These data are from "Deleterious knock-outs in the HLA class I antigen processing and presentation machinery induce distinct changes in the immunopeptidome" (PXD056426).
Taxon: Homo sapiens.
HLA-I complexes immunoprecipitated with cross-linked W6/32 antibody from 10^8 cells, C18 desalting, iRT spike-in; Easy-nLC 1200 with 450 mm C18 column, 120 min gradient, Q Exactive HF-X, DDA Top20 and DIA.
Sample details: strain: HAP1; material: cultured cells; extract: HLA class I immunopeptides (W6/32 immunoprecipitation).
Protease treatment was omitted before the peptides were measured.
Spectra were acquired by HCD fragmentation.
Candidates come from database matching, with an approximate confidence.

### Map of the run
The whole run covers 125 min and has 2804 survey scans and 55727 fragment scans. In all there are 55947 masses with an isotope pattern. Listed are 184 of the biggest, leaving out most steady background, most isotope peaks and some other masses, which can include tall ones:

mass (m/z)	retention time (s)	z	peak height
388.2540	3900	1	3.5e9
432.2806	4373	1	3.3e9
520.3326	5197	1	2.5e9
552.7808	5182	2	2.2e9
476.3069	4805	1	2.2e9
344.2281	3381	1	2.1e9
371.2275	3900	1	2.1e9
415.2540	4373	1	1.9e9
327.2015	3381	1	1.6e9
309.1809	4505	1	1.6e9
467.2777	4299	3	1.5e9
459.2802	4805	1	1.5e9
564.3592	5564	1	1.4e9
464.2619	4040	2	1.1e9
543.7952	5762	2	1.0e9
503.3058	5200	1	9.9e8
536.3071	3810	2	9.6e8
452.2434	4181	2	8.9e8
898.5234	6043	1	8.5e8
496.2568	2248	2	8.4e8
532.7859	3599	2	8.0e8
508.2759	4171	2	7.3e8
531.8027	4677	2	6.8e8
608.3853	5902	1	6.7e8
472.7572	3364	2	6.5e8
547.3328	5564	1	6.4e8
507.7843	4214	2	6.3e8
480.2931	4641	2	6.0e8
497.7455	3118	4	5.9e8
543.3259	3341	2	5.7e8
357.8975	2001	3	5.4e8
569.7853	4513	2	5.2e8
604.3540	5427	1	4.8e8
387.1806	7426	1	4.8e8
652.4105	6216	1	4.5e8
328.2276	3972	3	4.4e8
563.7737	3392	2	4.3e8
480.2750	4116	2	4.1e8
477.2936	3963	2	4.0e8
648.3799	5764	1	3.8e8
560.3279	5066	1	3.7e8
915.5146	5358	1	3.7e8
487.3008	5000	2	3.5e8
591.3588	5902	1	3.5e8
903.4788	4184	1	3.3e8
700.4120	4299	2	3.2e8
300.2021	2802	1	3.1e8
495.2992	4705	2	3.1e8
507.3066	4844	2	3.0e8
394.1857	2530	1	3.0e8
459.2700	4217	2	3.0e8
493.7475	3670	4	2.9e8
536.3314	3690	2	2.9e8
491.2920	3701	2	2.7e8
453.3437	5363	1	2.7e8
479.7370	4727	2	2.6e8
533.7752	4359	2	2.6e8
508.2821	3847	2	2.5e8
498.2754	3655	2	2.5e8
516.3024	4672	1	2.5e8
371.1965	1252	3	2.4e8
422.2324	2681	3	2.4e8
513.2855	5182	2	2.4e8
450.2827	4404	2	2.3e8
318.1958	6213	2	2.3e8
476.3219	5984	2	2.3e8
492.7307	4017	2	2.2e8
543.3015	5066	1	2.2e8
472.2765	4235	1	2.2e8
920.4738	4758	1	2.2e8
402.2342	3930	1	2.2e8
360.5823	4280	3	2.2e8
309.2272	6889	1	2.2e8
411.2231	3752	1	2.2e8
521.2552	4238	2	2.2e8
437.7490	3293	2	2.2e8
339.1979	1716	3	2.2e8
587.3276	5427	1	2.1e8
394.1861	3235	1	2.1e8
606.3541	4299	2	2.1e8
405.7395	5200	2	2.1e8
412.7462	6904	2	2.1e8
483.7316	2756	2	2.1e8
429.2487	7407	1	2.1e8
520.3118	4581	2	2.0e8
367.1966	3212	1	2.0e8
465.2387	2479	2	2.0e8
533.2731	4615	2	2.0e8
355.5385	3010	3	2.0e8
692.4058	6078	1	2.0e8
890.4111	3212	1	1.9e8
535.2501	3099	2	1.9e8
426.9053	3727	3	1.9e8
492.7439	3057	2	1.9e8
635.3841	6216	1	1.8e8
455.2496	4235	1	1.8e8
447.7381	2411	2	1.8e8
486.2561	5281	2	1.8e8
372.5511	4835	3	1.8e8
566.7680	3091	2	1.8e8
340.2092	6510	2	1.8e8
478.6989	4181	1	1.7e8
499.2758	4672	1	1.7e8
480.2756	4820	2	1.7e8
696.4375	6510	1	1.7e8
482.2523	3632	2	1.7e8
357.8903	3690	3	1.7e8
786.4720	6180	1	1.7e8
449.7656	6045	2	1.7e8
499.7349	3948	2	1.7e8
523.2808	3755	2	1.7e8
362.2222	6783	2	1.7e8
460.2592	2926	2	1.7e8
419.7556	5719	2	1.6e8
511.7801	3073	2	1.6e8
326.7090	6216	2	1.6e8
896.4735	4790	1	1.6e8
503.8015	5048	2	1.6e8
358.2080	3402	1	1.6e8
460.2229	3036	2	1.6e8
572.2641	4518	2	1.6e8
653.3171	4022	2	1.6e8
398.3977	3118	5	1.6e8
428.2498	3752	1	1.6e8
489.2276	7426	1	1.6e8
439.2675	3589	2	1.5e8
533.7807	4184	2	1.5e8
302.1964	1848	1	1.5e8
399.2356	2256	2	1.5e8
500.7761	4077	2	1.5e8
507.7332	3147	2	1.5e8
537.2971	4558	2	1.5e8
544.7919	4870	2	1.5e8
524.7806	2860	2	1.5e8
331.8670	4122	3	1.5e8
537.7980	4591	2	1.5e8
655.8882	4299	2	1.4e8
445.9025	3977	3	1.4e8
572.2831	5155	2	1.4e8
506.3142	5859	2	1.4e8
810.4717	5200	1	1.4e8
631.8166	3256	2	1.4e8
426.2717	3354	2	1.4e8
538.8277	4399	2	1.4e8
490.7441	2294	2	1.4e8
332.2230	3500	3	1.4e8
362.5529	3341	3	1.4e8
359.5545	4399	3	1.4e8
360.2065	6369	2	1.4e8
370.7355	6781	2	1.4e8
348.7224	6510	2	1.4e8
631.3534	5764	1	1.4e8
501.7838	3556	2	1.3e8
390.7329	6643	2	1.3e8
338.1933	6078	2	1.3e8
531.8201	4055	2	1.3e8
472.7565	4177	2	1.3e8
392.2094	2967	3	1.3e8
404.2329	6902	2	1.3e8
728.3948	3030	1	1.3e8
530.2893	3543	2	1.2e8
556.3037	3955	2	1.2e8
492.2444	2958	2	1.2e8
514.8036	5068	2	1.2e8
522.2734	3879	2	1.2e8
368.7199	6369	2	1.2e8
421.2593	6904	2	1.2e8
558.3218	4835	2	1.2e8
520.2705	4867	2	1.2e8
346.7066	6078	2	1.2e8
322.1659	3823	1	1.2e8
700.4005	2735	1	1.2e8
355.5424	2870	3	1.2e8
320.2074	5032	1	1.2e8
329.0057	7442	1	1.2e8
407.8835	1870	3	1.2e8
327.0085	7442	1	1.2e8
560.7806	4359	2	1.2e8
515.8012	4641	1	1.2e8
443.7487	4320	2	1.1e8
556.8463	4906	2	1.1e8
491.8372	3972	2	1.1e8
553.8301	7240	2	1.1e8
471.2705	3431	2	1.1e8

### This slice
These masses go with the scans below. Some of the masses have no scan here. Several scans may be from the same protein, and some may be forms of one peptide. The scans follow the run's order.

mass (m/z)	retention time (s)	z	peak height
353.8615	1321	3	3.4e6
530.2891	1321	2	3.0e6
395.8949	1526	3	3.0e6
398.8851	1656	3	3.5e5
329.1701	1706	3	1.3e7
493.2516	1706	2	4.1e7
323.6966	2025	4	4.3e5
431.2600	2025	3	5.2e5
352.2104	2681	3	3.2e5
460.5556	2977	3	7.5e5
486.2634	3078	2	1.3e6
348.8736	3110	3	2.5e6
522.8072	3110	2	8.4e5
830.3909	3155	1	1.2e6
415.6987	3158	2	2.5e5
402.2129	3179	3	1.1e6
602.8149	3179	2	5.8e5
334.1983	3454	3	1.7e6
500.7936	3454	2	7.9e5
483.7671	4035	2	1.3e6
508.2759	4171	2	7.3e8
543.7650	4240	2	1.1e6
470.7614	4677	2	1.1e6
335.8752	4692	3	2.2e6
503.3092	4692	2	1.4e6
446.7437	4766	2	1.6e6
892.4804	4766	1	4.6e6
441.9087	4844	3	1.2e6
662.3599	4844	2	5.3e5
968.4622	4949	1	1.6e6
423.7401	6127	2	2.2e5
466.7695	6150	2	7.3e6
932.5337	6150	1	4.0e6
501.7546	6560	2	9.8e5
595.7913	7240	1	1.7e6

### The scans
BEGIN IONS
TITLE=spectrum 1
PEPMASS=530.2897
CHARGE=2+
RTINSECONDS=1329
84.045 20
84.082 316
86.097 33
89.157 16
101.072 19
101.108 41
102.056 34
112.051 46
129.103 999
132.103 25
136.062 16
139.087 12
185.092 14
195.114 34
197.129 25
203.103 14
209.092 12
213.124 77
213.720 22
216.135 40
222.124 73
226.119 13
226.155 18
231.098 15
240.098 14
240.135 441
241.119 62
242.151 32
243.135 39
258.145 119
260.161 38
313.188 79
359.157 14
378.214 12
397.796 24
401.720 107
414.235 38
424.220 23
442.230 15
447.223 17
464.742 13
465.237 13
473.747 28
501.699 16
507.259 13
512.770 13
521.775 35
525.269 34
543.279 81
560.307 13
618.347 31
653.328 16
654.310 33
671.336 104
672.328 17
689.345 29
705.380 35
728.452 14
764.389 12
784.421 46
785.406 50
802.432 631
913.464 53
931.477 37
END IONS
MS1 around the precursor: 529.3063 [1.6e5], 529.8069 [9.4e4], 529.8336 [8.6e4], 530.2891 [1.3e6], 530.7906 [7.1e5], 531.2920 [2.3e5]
Assignments:
Imm-E-H2O 84.045
Imm-K-NH3 84.082
Imm-L/I 86.097
Imm-Q 101.072
a1 101.108
Imm-E 102.056
y1 132.103
int(PS) 185.092
int(TE-CO) 203.103
int(SK) 216.135
int(TE) 231.098
b2-H2O 240.135
b2-NH3 241.119
y2-H2O 242.151
y2-NH3 243.135
b2 258.145
y2 260.161
int(PSK) 313.188
int(TEQ) 359.157
y7²⁺ 401.720
a4 414.235
b4-H2O 424.220
b4 442.230
b8²⁺ 464.742
precursor-NH3²⁺ 521.775
int(PSKTE) 543.279
y5 618.347
int(PSKTEQ) 671.336
y6 705.380
y7-H2O 784.421
y7-NH3 785.406
y7 802.432
y8-H2O 913.464
y8 931.477
First choice: KEPSKTEQL (prob. 0.95)

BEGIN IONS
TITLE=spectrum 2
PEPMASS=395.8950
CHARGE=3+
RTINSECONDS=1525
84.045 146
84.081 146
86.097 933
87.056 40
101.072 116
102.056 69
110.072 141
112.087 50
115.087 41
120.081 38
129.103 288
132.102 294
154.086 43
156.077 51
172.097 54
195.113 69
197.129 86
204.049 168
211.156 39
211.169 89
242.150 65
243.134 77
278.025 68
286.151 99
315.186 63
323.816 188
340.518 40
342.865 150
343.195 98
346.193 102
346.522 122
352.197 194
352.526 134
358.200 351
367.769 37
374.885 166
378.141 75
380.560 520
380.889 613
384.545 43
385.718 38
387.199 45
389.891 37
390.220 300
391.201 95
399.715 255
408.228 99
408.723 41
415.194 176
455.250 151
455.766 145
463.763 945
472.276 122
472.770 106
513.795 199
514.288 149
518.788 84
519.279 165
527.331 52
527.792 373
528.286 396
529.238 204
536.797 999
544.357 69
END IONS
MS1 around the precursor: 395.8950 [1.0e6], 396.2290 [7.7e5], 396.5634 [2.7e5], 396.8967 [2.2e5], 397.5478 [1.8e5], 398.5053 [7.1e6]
Assignments:
Imm-E-H2O 84.045
Imm-K-NH3 84.081
Imm-L/I 86.097
Imm-N 87.056
Imm-Q 101.072
Imm-E 102.056
Imm-R-NH3 112.087
y1 132.102
y2-H2O 242.150
y2-NH3 243.134
b2 286.151
a3 387.199
precursor-H2O³⁺ 389.891
precursor-NH3³⁺ 390.220
b6-NH3²⁺ 391.201
b6²⁺ 399.715
b3 415.194
b7-NH3²⁺ 455.250
b7²⁺ 463.763
b8-H2O²⁺ 518.788
b8-NH3²⁺ 519.279
y4-NH3 527.331
b8²⁺ 527.792
b4 529.238
y4 544.357
First choice: REENIRKQL (prob. 0.99)

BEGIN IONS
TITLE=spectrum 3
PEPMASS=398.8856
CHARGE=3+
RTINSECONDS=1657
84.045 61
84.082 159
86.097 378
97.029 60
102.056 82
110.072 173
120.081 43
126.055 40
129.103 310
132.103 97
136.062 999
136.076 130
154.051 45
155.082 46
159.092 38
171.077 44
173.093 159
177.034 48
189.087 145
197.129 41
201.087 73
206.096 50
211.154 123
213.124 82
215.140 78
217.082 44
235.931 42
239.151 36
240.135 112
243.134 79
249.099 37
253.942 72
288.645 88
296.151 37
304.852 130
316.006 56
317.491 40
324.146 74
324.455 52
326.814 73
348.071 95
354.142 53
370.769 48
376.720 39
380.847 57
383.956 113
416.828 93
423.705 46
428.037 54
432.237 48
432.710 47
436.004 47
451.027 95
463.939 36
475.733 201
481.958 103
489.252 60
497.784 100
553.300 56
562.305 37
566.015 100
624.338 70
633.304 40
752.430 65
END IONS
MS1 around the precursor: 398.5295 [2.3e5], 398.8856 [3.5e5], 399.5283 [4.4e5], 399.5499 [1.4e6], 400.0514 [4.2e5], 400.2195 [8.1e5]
Assignments:
Imm-E-H2O 84.045
Imm-K-NH3 84.082
Imm-L/I 86.097
Imm-E 102.056
Imm-F 120.081
y1-H2O 129.103
a2 173.093
b2 201.087
y6²⁺ 376.720
y7-H2O²⁺ 432.237
y8²⁺ 497.784
b5-H2O 553.300
y9²⁺ 562.305
y5 624.338
y6 752.430
First choice: AEIEKFDKSK (prob. 0.90)

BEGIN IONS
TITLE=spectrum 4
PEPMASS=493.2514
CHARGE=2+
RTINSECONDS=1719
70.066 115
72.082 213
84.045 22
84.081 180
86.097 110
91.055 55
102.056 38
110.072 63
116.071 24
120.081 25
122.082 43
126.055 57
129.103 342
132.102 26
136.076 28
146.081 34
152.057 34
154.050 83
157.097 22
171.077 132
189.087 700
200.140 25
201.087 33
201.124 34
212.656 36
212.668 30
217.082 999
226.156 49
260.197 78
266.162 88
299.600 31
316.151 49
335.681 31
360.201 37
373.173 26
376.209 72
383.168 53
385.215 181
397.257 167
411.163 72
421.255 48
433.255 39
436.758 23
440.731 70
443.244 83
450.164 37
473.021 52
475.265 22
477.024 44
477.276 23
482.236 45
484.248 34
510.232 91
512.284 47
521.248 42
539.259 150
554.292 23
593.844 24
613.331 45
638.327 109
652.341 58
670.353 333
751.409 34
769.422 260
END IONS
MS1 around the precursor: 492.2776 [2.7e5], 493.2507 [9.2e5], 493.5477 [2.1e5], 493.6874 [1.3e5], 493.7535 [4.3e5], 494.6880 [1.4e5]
Assignments:
Imm-V 72.082
Imm-E-H2O 84.045
Imm-K-NH3 84.081
Imm-L/I 86.097
Imm-E 102.056
Imm-H 110.072
int(VG-CO) 129.103
y1 132.102
int(VG) 157.097
a2 189.087
b2 217.082
y2 260.197
int(HK) 266.162
b3 316.151
y6²⁺ 335.681
b4 373.173
y7-H2O²⁺ 376.209
y7²⁺ 385.215
y3 397.257
int(GTDH) 411.163
y8-H2O²⁺ 440.731
int(TDHK) 482.236
precursor-H2O²⁺ 484.248
y4 512.284
y5 613.331
y6-H2O 652.341
y6 670.353
y7-H2O 751.409
y7 769.422
First choice: SEVGTDHKL (prob. 0.99)

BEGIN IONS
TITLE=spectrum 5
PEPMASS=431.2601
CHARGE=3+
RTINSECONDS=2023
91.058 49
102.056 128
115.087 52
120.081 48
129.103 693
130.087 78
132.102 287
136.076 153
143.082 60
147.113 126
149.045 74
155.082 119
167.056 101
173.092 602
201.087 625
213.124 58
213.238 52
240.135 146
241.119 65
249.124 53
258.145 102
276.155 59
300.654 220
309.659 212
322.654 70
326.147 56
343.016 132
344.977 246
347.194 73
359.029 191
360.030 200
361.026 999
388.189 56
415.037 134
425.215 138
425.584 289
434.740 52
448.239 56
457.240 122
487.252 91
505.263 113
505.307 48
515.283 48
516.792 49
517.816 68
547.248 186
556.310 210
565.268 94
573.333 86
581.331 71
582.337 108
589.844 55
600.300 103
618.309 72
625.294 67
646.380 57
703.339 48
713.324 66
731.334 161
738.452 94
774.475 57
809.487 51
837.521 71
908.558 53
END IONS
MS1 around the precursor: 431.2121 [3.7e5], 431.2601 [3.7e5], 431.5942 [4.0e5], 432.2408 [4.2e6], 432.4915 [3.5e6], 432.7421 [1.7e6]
Assignments:
Imm-E 102.056
Imm-F 120.081
y1 132.102
b2-H2O 240.135
b2-NH3 241.119
b2 258.145
b3-NH3 388.189
precursor-NH3³⁺ 425.584
b8²⁺ 516.792
y8²⁺ 517.816
y9-H2O²⁺ 573.333
y9²⁺ 582.337
y6 774.475
First choice: KEFLKEKEKL (prob. 0.99)

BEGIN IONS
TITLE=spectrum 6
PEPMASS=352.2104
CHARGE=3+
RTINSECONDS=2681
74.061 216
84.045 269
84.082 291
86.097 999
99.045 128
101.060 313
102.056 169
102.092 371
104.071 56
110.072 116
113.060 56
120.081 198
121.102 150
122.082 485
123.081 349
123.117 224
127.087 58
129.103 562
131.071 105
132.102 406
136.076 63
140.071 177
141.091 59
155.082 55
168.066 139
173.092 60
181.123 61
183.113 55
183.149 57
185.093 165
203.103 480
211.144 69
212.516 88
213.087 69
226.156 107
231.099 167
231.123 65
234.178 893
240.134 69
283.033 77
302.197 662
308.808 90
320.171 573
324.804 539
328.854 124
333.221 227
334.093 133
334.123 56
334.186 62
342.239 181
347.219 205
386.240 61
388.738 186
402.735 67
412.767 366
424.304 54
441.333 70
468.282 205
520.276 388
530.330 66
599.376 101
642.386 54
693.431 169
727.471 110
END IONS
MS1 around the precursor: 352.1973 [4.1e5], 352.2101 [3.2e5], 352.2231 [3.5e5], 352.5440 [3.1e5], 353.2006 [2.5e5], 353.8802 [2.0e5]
Assignments:
y1²⁺ 74.061
Imm-E-H2O 84.045
Imm-K-NH3 84.082
Imm-L/I 86.097
Imm-E 102.056
y1-H2O 129.103
a2 203.103
b2-H2O 213.087
b2 231.099
y7²⁺ 412.767
y8-H2O²⁺ 468.282
y6 727.471
First choice: TEPEKLPLK (prob. 0.25)

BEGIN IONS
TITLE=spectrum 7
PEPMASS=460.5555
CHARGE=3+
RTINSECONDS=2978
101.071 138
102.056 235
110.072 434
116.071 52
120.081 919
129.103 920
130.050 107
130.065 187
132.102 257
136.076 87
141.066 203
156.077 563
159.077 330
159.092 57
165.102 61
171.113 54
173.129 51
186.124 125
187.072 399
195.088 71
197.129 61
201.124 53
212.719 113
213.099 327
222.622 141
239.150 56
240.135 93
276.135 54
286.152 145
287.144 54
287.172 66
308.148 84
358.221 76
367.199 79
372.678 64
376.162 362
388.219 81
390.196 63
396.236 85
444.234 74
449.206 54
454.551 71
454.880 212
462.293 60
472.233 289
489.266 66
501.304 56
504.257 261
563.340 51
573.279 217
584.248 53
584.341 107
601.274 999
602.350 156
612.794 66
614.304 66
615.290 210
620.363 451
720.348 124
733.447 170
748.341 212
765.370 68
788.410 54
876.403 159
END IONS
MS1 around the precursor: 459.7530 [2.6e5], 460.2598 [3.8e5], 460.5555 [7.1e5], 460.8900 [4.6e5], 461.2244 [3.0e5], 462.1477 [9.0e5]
Assignments:
Imm-Q 101.071
Imm-E 102.056
Imm-H 110.072
Imm-F 120.081
Imm-Y 136.076
y1 156.077
Imm-W 159.092
y2-H2O 195.088
y2 213.099
int(FQ) 276.135
b2 286.152
y5-NH3²⁺ 308.148
y3 376.162
y6²⁺ 390.196
a3 444.234
precursor-H2O³⁺ 454.551
precursor-NH3³⁺ 454.880
b3 472.233
y4 504.257
a4 573.279
b4-NH3 584.248
b4 601.274
b9²⁺ 612.794
y5-NH3 615.290
a5 720.348
b5 748.341
b6 876.403
First choice: REWEFQKYGH (prob. 0.99)

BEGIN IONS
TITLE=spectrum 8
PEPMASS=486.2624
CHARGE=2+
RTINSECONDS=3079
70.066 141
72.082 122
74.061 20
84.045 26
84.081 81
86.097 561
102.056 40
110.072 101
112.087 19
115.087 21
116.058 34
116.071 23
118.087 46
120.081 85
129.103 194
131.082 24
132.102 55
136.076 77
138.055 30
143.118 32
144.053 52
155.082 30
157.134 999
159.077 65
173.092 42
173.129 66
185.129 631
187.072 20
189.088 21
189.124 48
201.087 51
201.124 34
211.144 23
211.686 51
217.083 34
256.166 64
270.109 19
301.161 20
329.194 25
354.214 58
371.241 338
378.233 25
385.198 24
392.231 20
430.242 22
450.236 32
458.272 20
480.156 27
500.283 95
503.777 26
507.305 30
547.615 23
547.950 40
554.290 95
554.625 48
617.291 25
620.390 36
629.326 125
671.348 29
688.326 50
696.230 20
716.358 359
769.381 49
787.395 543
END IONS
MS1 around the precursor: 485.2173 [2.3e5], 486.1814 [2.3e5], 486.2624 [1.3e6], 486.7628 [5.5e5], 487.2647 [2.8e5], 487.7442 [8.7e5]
Assignments:
Imm-P 70.066
Imm-V 72.082
Imm-E-H2O 84.045
Imm-L/I 86.097
Imm-E 102.056
Imm-R-NH3 112.087
y1 118.087
int(AS-CO) 131.082
a2 157.134
int(AS) 159.077
b2 185.129
int(SE-CO) 189.088
int(SE) 217.083
b3 256.166
y3-NH3 354.214
y3 371.241
y7-H2O²⁺ 385.198
y4 500.283
y5 629.326
y6 716.358
y7-H2O 769.381
y7 787.395
First choice: ALASEEPRV (prob. 0.99)

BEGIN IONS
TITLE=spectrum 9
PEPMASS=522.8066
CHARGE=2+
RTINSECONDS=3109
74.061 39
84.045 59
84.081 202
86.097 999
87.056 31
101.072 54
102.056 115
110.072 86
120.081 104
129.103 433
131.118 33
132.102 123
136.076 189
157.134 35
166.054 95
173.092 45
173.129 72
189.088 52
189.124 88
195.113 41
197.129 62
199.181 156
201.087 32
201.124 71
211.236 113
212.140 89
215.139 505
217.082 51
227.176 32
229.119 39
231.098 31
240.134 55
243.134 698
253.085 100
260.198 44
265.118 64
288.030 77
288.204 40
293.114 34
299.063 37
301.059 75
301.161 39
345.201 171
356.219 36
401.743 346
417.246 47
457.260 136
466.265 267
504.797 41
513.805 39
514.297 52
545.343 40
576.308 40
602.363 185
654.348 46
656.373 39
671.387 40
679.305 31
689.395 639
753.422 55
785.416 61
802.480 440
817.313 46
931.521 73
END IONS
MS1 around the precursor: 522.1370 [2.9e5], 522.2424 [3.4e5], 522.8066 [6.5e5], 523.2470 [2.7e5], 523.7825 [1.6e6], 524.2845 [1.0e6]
Assignments:
Imm-E-H2O 84.045
Imm-K-NH3 84.081
Imm-L/I 86.097
Imm-E 102.056
y1 132.102
int(IS-CO) 173.129
int(IS) 201.124
a2 215.139
b2 243.134
y2 288.204
y6²⁺ 345.201
b3 356.219
y7²⁺ 401.743
y3 417.246
b8²⁺ 457.260
y8²⁺ 466.265
precursor-H2O²⁺ 513.805
precursor-NH3²⁺ 514.297
y4 545.343
y5 602.363
y6-H2O 671.387
y6 689.395
y7 802.480
y8 931.521
First choice: LEISGKERL (prob. 0.99)

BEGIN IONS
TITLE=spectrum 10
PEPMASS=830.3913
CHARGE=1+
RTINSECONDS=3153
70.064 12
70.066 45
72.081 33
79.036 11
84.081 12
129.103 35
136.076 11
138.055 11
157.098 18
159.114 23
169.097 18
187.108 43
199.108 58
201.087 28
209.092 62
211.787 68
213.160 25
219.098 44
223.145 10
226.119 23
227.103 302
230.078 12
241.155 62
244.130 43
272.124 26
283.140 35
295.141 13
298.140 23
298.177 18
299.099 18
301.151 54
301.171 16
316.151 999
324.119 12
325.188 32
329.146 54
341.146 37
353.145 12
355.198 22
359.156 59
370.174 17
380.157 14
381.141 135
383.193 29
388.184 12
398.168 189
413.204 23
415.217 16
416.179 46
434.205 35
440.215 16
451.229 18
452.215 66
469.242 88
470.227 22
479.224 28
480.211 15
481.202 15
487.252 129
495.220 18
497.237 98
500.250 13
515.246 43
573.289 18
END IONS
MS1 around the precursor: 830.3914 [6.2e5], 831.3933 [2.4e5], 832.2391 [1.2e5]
Assignments:
Imm-P 70.066
Imm-V 72.081
int(VG-CO) 129.103
int(VG) 157.098
a2 159.114
b2 187.108
int(PE-CO) 199.108
y2-H2O 201.087
int(PE-H2O) 209.092
y2 219.098
int(PE) 227.103
int(GDG) 230.078
b3 244.130
int(VGD) 272.124
y3-H2O 298.140
y3 316.151
int(VGDG) 329.146
b4-H2O 341.146
b4 359.156
int(GVPE) 383.193
a5 388.184
b5-H2O 398.168
y4 415.217
b5 416.179
a6 487.252
b6-H2O 497.237
b6 515.246
First choice: SVGDGVPEA (prob. 0.95)

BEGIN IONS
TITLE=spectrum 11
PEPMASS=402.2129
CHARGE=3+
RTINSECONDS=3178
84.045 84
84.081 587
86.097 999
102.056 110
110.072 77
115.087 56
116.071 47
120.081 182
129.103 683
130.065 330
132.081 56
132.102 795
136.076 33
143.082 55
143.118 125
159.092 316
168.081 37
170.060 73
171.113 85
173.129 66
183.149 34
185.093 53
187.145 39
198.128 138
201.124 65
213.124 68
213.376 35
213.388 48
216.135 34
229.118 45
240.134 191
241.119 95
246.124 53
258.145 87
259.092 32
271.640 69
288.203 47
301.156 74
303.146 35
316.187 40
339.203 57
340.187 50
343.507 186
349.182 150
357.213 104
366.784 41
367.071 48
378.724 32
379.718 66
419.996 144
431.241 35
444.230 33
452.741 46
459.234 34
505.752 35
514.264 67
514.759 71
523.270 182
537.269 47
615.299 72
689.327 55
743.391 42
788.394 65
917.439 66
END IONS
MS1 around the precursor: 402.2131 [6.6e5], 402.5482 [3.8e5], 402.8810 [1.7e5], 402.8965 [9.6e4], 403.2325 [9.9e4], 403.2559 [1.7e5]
Assignments:
Imm-E-H2O 84.045
Imm-K-NH3 84.081
Imm-L/I 86.097
Imm-E 102.056
y1 132.102
Imm-W 159.092
b2-H2O 240.134
b2-NH3 241.119
b2 258.145
b3-H2O 339.203
b3-NH3 340.187
b3 357.213
b8²⁺ 444.230
int(KGSW) 459.234
b9²⁺ 537.269
b5 615.299
b6 743.391
First choice: KEVEEKGSWL (prob. 0.99)

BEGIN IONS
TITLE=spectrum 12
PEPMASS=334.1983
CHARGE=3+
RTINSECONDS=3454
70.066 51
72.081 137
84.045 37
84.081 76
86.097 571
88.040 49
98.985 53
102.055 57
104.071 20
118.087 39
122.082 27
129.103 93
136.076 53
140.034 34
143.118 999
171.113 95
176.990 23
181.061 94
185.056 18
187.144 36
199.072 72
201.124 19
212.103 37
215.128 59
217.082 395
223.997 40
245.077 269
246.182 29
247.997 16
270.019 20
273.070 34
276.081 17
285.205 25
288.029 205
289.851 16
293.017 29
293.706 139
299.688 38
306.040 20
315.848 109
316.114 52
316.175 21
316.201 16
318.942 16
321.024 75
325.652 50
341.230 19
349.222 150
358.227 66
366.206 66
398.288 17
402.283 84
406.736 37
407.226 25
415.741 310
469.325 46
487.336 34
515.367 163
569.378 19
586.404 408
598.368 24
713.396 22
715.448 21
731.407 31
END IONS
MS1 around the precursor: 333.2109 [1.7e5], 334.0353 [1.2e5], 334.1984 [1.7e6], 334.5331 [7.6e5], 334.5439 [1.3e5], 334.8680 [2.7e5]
Assignments:
Imm-V 72.081
Imm-E-H2O 84.045
Imm-K-NH3 84.081
Imm-L/I 86.097
Imm-D 88.040
Imm-E 102.055
y1 118.087
a2 143.118
b2 171.113
int(DE-CO) 217.082
int(DE) 245.077
y2 246.182
int(RK) 285.205
y5²⁺ 293.706
int(DEA) 316.114
int(AIR) 341.230
y6-H2O²⁺ 349.222
y6²⁺ 358.227
int(IRK) 398.288
y3 402.283
y7-H2O²⁺ 406.736
y7-NH3²⁺ 407.226
y7²⁺ 415.741
int(AIRK) 469.325
y4 515.367
y5-NH3 569.378
y5 586.404
y6 715.448
First choice: GLDEAIRKV (prob. 0.99)

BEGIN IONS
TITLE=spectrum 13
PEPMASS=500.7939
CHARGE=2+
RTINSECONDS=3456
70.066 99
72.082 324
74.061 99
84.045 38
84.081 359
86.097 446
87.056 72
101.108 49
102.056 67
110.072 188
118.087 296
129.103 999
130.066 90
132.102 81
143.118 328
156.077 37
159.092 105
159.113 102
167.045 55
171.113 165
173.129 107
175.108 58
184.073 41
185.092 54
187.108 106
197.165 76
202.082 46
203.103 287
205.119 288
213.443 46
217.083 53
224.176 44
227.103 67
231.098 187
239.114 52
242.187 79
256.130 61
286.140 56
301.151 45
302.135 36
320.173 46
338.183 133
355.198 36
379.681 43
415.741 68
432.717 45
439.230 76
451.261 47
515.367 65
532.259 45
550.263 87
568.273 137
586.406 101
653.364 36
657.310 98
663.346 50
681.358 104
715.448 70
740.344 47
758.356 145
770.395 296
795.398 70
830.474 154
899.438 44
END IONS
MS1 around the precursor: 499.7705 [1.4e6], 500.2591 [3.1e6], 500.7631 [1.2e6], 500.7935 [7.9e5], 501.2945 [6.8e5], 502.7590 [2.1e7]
Same neutral mass as scan 12, at another charge and at about the same time. The peaks in common include that scan's b2, y1, y4, y5, y6 and y7²⁺.
Assignments:
Imm-V 72.082
Imm-E-H2O 84.045
Imm-K-NH3 84.081
Imm-L/I 86.097
Imm-K 101.108
Imm-E 102.056
y1 118.087
a2 143.118
b2 171.113
b3 286.140
y7²⁺ 415.741
y4 515.367
y5 586.406
y6 715.448
y7 830.474
First choice: GLDEAIRKV (prob. 0.99)

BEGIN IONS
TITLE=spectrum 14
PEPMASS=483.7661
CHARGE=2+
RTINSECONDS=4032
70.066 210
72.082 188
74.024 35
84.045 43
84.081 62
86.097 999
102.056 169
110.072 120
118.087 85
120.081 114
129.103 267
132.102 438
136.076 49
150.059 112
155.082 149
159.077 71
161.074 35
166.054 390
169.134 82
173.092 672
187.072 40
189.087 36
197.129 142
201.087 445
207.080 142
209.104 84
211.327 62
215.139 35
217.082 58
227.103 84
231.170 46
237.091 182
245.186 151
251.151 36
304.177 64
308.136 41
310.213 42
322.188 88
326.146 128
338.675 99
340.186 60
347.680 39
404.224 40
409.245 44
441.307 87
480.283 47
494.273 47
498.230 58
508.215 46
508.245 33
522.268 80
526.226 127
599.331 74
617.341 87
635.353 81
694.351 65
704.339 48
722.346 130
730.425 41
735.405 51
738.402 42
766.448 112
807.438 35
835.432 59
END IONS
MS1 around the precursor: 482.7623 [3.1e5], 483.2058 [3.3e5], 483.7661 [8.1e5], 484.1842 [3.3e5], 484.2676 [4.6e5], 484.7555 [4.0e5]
Assignments:
Imm-P 70.066
Imm-V 72.082
Imm-E-H2O 84.045
Imm-L/I 86.097
Imm-E 102.056
Imm-H 110.072
y1 132.102
int(PV-CO) 169.134
a2 173.092
int(TS) 189.087
int(PV) 197.129
b2 201.087
y2 245.186
int(TSH-H2O) 308.136
int(PVL) 310.213
int(TSH) 326.146
y4 441.307
a5 498.230
b5-H2O 508.215
b5 526.226
a7 694.351
b7-H2O 704.339
b7 722.346
y7 766.448
a8 807.438
b8 835.432
First choice: AETSHPVLL (prob. 0.98)

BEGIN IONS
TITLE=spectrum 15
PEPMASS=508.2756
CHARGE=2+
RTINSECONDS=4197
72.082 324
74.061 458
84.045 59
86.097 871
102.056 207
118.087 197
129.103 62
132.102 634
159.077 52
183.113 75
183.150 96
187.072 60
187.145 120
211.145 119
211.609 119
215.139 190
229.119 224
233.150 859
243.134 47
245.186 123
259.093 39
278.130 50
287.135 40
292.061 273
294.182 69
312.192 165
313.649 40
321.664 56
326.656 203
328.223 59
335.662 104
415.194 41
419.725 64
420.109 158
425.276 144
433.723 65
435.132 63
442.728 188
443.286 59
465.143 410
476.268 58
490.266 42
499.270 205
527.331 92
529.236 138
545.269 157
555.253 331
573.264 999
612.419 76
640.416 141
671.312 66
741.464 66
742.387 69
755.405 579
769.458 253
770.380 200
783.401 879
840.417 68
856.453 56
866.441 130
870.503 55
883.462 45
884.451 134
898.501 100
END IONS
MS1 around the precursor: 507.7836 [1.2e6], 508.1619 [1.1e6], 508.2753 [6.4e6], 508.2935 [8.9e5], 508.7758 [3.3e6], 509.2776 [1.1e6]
Assignments:
Imm-T 74.061
Imm-E-H2O 84.045
Imm-L/I 86.097
Imm-E 102.056
y1 132.102
int(GT) 159.077
int(PL-CO) 183.150
int(EG) 187.072
int(PL) 211.145
y2-H2O 215.139
y2 233.150
int(EE) 259.093
b5-H2O²⁺ 278.130
b5²⁺ 287.135
int(TPL-H2O) 294.182
int(TPL) 312.192
b6-H2O²⁺ 326.656
y3-H2O 328.223
b6²⁺ 335.662
b3 415.194
y4-H2O 425.276
b8-H2O²⁺ 433.723
b8²⁺ 442.728
y4 443.286
precursor-H2O²⁺ 499.270
a5 545.269
b5-H2O 555.253
b5 573.264
a7 755.405
b7 783.401
a8 856.453
b8-H2O 866.441
b8 884.451
First choice: REEGTPLTL (prob. 0.99)

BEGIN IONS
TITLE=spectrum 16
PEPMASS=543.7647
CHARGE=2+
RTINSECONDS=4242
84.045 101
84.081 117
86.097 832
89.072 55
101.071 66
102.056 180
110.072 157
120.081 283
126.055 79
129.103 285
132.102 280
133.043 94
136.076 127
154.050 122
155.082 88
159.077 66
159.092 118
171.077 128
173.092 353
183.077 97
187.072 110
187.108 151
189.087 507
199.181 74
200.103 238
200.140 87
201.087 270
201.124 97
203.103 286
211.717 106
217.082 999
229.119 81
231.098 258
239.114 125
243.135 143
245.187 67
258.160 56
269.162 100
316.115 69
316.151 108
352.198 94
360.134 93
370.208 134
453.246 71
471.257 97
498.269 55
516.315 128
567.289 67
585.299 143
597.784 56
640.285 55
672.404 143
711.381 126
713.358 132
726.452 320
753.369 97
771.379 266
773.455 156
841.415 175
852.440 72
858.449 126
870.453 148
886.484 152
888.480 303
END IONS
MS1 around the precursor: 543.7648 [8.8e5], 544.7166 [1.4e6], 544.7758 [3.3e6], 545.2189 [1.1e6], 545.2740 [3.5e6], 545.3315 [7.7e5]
Assignments:
Imm-E-H2O 84.045
Imm-L/I 86.097
Imm-E 102.056
Imm-H 110.072
y1 132.102
Imm-W 159.092
a2 189.087
b2 217.082
b3 316.151
y3-H2O 352.198
y3 370.208
y4-H2O 453.246
y4 471.257
y5-H2O 567.289
y5 585.299
y6-H2O 753.369
y6 771.379
y7-H2O 852.440
y7 870.453
First choice: SEVWNTHTL (prob. 0.99)

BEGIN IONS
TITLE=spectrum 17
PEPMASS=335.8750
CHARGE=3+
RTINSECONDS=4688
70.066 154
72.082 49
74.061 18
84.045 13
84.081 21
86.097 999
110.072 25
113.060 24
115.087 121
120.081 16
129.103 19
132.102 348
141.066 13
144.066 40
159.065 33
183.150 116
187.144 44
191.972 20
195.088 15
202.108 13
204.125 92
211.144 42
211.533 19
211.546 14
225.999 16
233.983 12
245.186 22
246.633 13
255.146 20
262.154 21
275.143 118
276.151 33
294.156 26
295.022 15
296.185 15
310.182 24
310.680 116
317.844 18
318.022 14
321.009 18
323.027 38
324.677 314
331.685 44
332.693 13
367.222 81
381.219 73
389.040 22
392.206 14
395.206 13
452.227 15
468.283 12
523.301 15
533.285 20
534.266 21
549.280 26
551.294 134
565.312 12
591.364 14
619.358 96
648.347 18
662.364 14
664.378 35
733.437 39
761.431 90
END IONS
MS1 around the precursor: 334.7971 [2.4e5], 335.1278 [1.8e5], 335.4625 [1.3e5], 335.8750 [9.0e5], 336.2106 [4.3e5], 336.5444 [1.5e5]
Assignments:
Imm-P 70.066
Imm-V 72.082
Imm-E-H2O 84.045
Imm-K-NH3 84.081
Imm-L/I 86.097
Imm-H 110.072
y1 132.102
int(PI-CO) 183.150
int(HG) 195.088
int(PI) 211.144
y2 245.186
b5²⁺ 276.151
int(HGV) 294.156
b6²⁺ 324.677
b7²⁺ 381.219
b3 395.206
b4 452.227
a5 523.301
b5-H2O 533.285
b5-NH3 534.266
b5 551.294
b6 648.347
a7 733.437
b7 761.431
First choice: KEHGVPILI (prob. 0.99)

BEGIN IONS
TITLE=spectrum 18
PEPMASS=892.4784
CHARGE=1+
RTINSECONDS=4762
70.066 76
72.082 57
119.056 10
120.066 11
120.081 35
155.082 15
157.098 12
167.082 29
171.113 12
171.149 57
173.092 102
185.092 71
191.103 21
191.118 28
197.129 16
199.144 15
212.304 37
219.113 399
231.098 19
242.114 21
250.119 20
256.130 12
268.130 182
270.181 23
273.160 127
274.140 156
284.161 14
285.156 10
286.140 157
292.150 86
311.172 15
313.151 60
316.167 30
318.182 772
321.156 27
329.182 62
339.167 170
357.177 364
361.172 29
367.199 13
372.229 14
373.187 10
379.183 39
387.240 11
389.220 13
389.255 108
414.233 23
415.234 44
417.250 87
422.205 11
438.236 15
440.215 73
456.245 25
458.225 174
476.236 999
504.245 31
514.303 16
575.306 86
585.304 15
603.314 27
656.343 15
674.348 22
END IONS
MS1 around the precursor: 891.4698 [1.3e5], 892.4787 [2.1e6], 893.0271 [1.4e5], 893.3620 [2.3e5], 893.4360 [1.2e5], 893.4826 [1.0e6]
Assignments:
Imm-P 70.066
Imm-V 72.082
y1 120.066
Imm-F 120.081
int(PS-CO) 157.098
int(PS-H2O) 167.082
int(AV) 171.113
int(VV-CO) 171.149
y2-H2O 173.092
int(PS) 185.092
y2 191.103
a2 191.118
int(VP) 197.129
int(VV) 199.144
b2 219.113
int(PST-H2O) 268.130
int(AVV) 270.181
y3-H2O 274.140
int(VPS) 284.161
int(PST) 286.140
y3 292.150
b3 318.182
int(PSTA) 357.177
y4-H2O 361.172
y4 379.183
a4 389.255
b4 417.250
y5-H2O 458.225
y5 476.236
b5 514.303
y6 575.306
First choice: FAVVPSTAT (prob. 0.99)

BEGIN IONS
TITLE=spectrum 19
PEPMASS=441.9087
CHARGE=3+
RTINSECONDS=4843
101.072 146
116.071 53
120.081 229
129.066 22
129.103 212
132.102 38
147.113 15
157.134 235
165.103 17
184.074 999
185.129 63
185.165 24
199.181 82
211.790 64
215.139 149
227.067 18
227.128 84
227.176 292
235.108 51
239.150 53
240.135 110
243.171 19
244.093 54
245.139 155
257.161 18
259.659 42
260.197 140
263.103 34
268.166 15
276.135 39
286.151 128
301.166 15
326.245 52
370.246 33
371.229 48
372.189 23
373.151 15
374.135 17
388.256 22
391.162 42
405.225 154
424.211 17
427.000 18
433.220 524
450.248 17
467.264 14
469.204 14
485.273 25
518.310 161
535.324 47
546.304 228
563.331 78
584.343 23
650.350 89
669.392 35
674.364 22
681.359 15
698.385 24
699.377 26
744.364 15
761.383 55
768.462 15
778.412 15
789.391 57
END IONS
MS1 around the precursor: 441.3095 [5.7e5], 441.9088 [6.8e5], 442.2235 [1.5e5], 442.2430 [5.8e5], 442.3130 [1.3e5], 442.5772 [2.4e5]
Assignments:
Imm-Q 101.072
Imm-F 120.081
y1 132.102
y2-NH3 243.171
y2 260.197
y4²⁺ 268.166
b2 286.151
y3-H2O 370.246
y3-NH3 371.229
y3 388.256
int(QDF) 391.162
a3 405.225
b3 433.220
a4 518.310
y4 535.324
b4 546.304
y5 650.350
b5 674.364
y6-NH3 761.383
y6 778.412
b6 789.391
First choice: REFIQDFQKL (prob. 0.99)

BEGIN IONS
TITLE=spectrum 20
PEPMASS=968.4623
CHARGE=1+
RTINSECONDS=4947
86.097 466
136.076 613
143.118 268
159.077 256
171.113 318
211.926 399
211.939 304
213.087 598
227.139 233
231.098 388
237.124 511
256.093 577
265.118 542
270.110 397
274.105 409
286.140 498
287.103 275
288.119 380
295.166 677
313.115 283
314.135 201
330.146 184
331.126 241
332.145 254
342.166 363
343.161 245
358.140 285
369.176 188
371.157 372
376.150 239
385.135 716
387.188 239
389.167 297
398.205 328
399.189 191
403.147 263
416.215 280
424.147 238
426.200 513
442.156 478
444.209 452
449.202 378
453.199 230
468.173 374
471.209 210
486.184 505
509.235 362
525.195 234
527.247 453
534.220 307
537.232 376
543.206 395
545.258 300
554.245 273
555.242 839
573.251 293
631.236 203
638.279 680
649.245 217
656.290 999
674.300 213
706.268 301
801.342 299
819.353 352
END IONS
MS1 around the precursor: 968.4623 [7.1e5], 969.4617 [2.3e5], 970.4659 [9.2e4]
Assignments:
Imm-L/I 86.097
Imm-Y 136.076
a2 143.118
b2 171.113
int(DGT-H2O) 256.093
int(GTE-H2O) 270.110
int(DGT) 274.105
b3 286.140
int(GTE) 288.119
y2 295.166
int(TET-H2O) 314.135
int(TET) 332.145
b4 343.161
int(LDGT) 387.188
int(GTET) 389.167
int(DGTE) 403.147
a5 416.215
b5-H2O 426.200
b5 444.209
a6 545.258
b6-H2O 555.242
b6 573.251
b7-H2O 656.290
b7 674.300
b8-H2O 819.353
First choice: GLDGTETYL (prob. 0.99)

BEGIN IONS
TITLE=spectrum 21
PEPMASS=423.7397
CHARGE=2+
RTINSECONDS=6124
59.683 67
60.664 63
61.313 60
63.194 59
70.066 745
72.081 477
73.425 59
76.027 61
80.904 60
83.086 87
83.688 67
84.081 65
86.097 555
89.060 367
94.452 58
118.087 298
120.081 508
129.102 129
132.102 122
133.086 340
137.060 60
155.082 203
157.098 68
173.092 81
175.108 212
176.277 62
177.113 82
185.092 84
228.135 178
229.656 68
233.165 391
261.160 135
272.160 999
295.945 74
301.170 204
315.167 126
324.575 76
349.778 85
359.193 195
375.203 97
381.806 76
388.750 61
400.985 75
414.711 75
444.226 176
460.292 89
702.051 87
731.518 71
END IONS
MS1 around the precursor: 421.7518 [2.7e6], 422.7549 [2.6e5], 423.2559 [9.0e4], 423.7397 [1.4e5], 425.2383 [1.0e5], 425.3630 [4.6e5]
Assignments:
Imm-P 70.066
Imm-V 72.081
Imm-L/I 86.097
y1 118.087
Imm-F 120.081
int(PG) 155.082
y2-H2O 157.098
y2 175.108
int(SP) 185.092
int(LGG) 228.135
a2 233.165
b2 261.160
y3 272.160
int(GGLS) 315.167
y4 359.193
b4 375.203
First choice: FLGGLSPGV (prob. 0.99)

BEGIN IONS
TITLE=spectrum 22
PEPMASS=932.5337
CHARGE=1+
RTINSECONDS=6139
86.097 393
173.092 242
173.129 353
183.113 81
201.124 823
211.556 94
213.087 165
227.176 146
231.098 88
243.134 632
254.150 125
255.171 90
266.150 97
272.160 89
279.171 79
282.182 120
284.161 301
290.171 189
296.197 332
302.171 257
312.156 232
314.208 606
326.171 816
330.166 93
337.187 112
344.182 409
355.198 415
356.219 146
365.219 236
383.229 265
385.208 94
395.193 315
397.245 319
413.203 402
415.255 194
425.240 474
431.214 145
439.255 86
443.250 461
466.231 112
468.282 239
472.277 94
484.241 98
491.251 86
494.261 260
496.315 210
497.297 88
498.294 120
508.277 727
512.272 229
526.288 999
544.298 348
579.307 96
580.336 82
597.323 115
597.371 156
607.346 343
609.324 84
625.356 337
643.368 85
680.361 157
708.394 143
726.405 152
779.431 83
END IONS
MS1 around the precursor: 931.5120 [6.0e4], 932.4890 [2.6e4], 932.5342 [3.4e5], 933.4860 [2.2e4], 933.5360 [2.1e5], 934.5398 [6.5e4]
Assignments:
Imm-L/I 86.097
a2 173.129
b2 201.124
y3-H2O 272.160
int(TVT-H2O) 284.161
y3 290.171
int(TVT) 302.171
int(ETV-H2O) 312.156
b3 314.208
int(LET-H2O) 326.171
int(ETV) 330.166
int(LET) 344.182
int(ILE) 356.219
a4 415.255
b4-H2O 425.240
int(ETVT) 431.214
b4 443.250
y5-H2O 472.277
b5-H2O 526.288
b5 544.298
b6-H2O 625.356
b6 643.368
b7-H2O 726.405
First choice: SILETVTAV (prob. 0.99)

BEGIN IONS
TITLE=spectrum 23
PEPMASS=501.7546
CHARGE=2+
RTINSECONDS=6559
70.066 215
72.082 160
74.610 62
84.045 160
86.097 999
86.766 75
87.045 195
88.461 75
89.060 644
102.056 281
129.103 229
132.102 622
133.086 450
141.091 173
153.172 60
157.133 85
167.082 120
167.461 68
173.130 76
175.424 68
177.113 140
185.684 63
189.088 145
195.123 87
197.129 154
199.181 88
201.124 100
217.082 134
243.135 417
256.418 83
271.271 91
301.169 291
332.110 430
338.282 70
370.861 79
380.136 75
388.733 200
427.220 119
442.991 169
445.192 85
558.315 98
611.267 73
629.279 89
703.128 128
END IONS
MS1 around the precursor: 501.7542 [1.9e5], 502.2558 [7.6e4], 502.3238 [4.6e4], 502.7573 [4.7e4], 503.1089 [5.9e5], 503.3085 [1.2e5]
Assignments:
Imm-P 70.066
Imm-E-H2O 84.045
Imm-L/I 86.097
Imm-E 102.056
y1 132.102
int(SL-CO) 173.130
a2 189.088
int(SL) 201.124
b2 217.082
y2-H2O 243.135
b3 332.110
int(PSLE) 427.220
b4 445.192
y5 558.315
b6-H2O 611.267
b6 629.279
First choice: SEDLPSLEL (prob. 0.98)

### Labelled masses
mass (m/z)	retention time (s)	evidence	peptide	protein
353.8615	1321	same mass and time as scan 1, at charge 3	KEPSKTEQL	AMOT
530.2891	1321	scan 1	KEPSKTEQL	AMOT
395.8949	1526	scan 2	REENIRKQL	FANCA
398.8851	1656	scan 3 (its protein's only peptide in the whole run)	AEIEKFDKSK	TMSB4X (or a close relative) (rests on one peptide)
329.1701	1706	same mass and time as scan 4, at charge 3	SEVGTDHKL	TASOR
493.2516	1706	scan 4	SEVGTDHKL	TASOR
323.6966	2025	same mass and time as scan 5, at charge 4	KEFLKEKEKL	AMOTL1
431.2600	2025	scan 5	KEFLKEKEKL	AMOTL1
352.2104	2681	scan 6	TEPEKLPLK (only a guess)	NCAM2, if the peptide is right
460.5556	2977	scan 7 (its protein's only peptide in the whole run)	REWEFQKYGH	RBX1 (rests on one peptide)
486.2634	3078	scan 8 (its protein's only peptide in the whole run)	ALASEEPRV	SYNE3 (rests on one peptide)
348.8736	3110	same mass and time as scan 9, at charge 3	LEISGKERL	NOC2L
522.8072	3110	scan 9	LEISGKERL	NOC2L
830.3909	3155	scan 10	SVGDGVPEA	DYNLT2B
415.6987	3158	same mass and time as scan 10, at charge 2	SVGDGVPEA	DYNLT2B
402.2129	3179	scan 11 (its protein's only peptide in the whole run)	KEVEEKGSWL	JOSD2 (rests on one peptide)
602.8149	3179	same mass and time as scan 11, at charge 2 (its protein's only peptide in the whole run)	KEVEEKGSWL	JOSD2 (rests on one peptide)
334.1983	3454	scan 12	GLDEAIRKV	GLYATL2
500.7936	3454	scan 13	GLDEAIRKV	GLYATL2
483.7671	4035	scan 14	AETSHPVLL	FANCA
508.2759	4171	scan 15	REEGTPLTL	NOC2L
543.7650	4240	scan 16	SEVWNTHTL	FAM111B
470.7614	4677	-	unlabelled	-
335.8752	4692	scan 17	KEHGVPILI	GOPC
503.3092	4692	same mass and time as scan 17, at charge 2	KEHGVPILI	GOPC
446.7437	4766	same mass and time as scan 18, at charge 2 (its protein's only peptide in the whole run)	FAVVPSTAT	CLSTN1 (rests on one peptide)
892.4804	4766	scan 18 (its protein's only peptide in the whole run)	FAVVPSTAT	CLSTN1 (rests on one peptide)
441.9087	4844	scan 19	REFIQDFQKL	GAPVD1
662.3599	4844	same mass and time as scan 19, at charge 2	REFIQDFQKL	GAPVD1
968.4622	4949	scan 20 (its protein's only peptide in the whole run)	GLDGTETYL	MED17 (rests on one peptide)
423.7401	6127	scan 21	FLGGLSPGV	GTF2H4
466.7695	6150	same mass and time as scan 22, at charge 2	SILETVTAV	TRIM2
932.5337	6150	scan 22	SILETVTAV	TRIM2
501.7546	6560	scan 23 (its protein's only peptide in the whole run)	SEDLPSLEL	IFT140 (rests on one peptide)
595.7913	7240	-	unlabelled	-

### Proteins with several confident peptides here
- Scans 2 and 14: 2 peptides of Fanconi anemia group A protein (FANCA, O15360). These scans cover residues 129-137 and 1238-1246 of its 1455 residues.
- Scans 9 and 15: 2 peptides of Nucleolar complex protein 2 homolog (NOC2L, Q9Y3T9). These scans cover residues 609-617 and 632-640 of its 749 residues.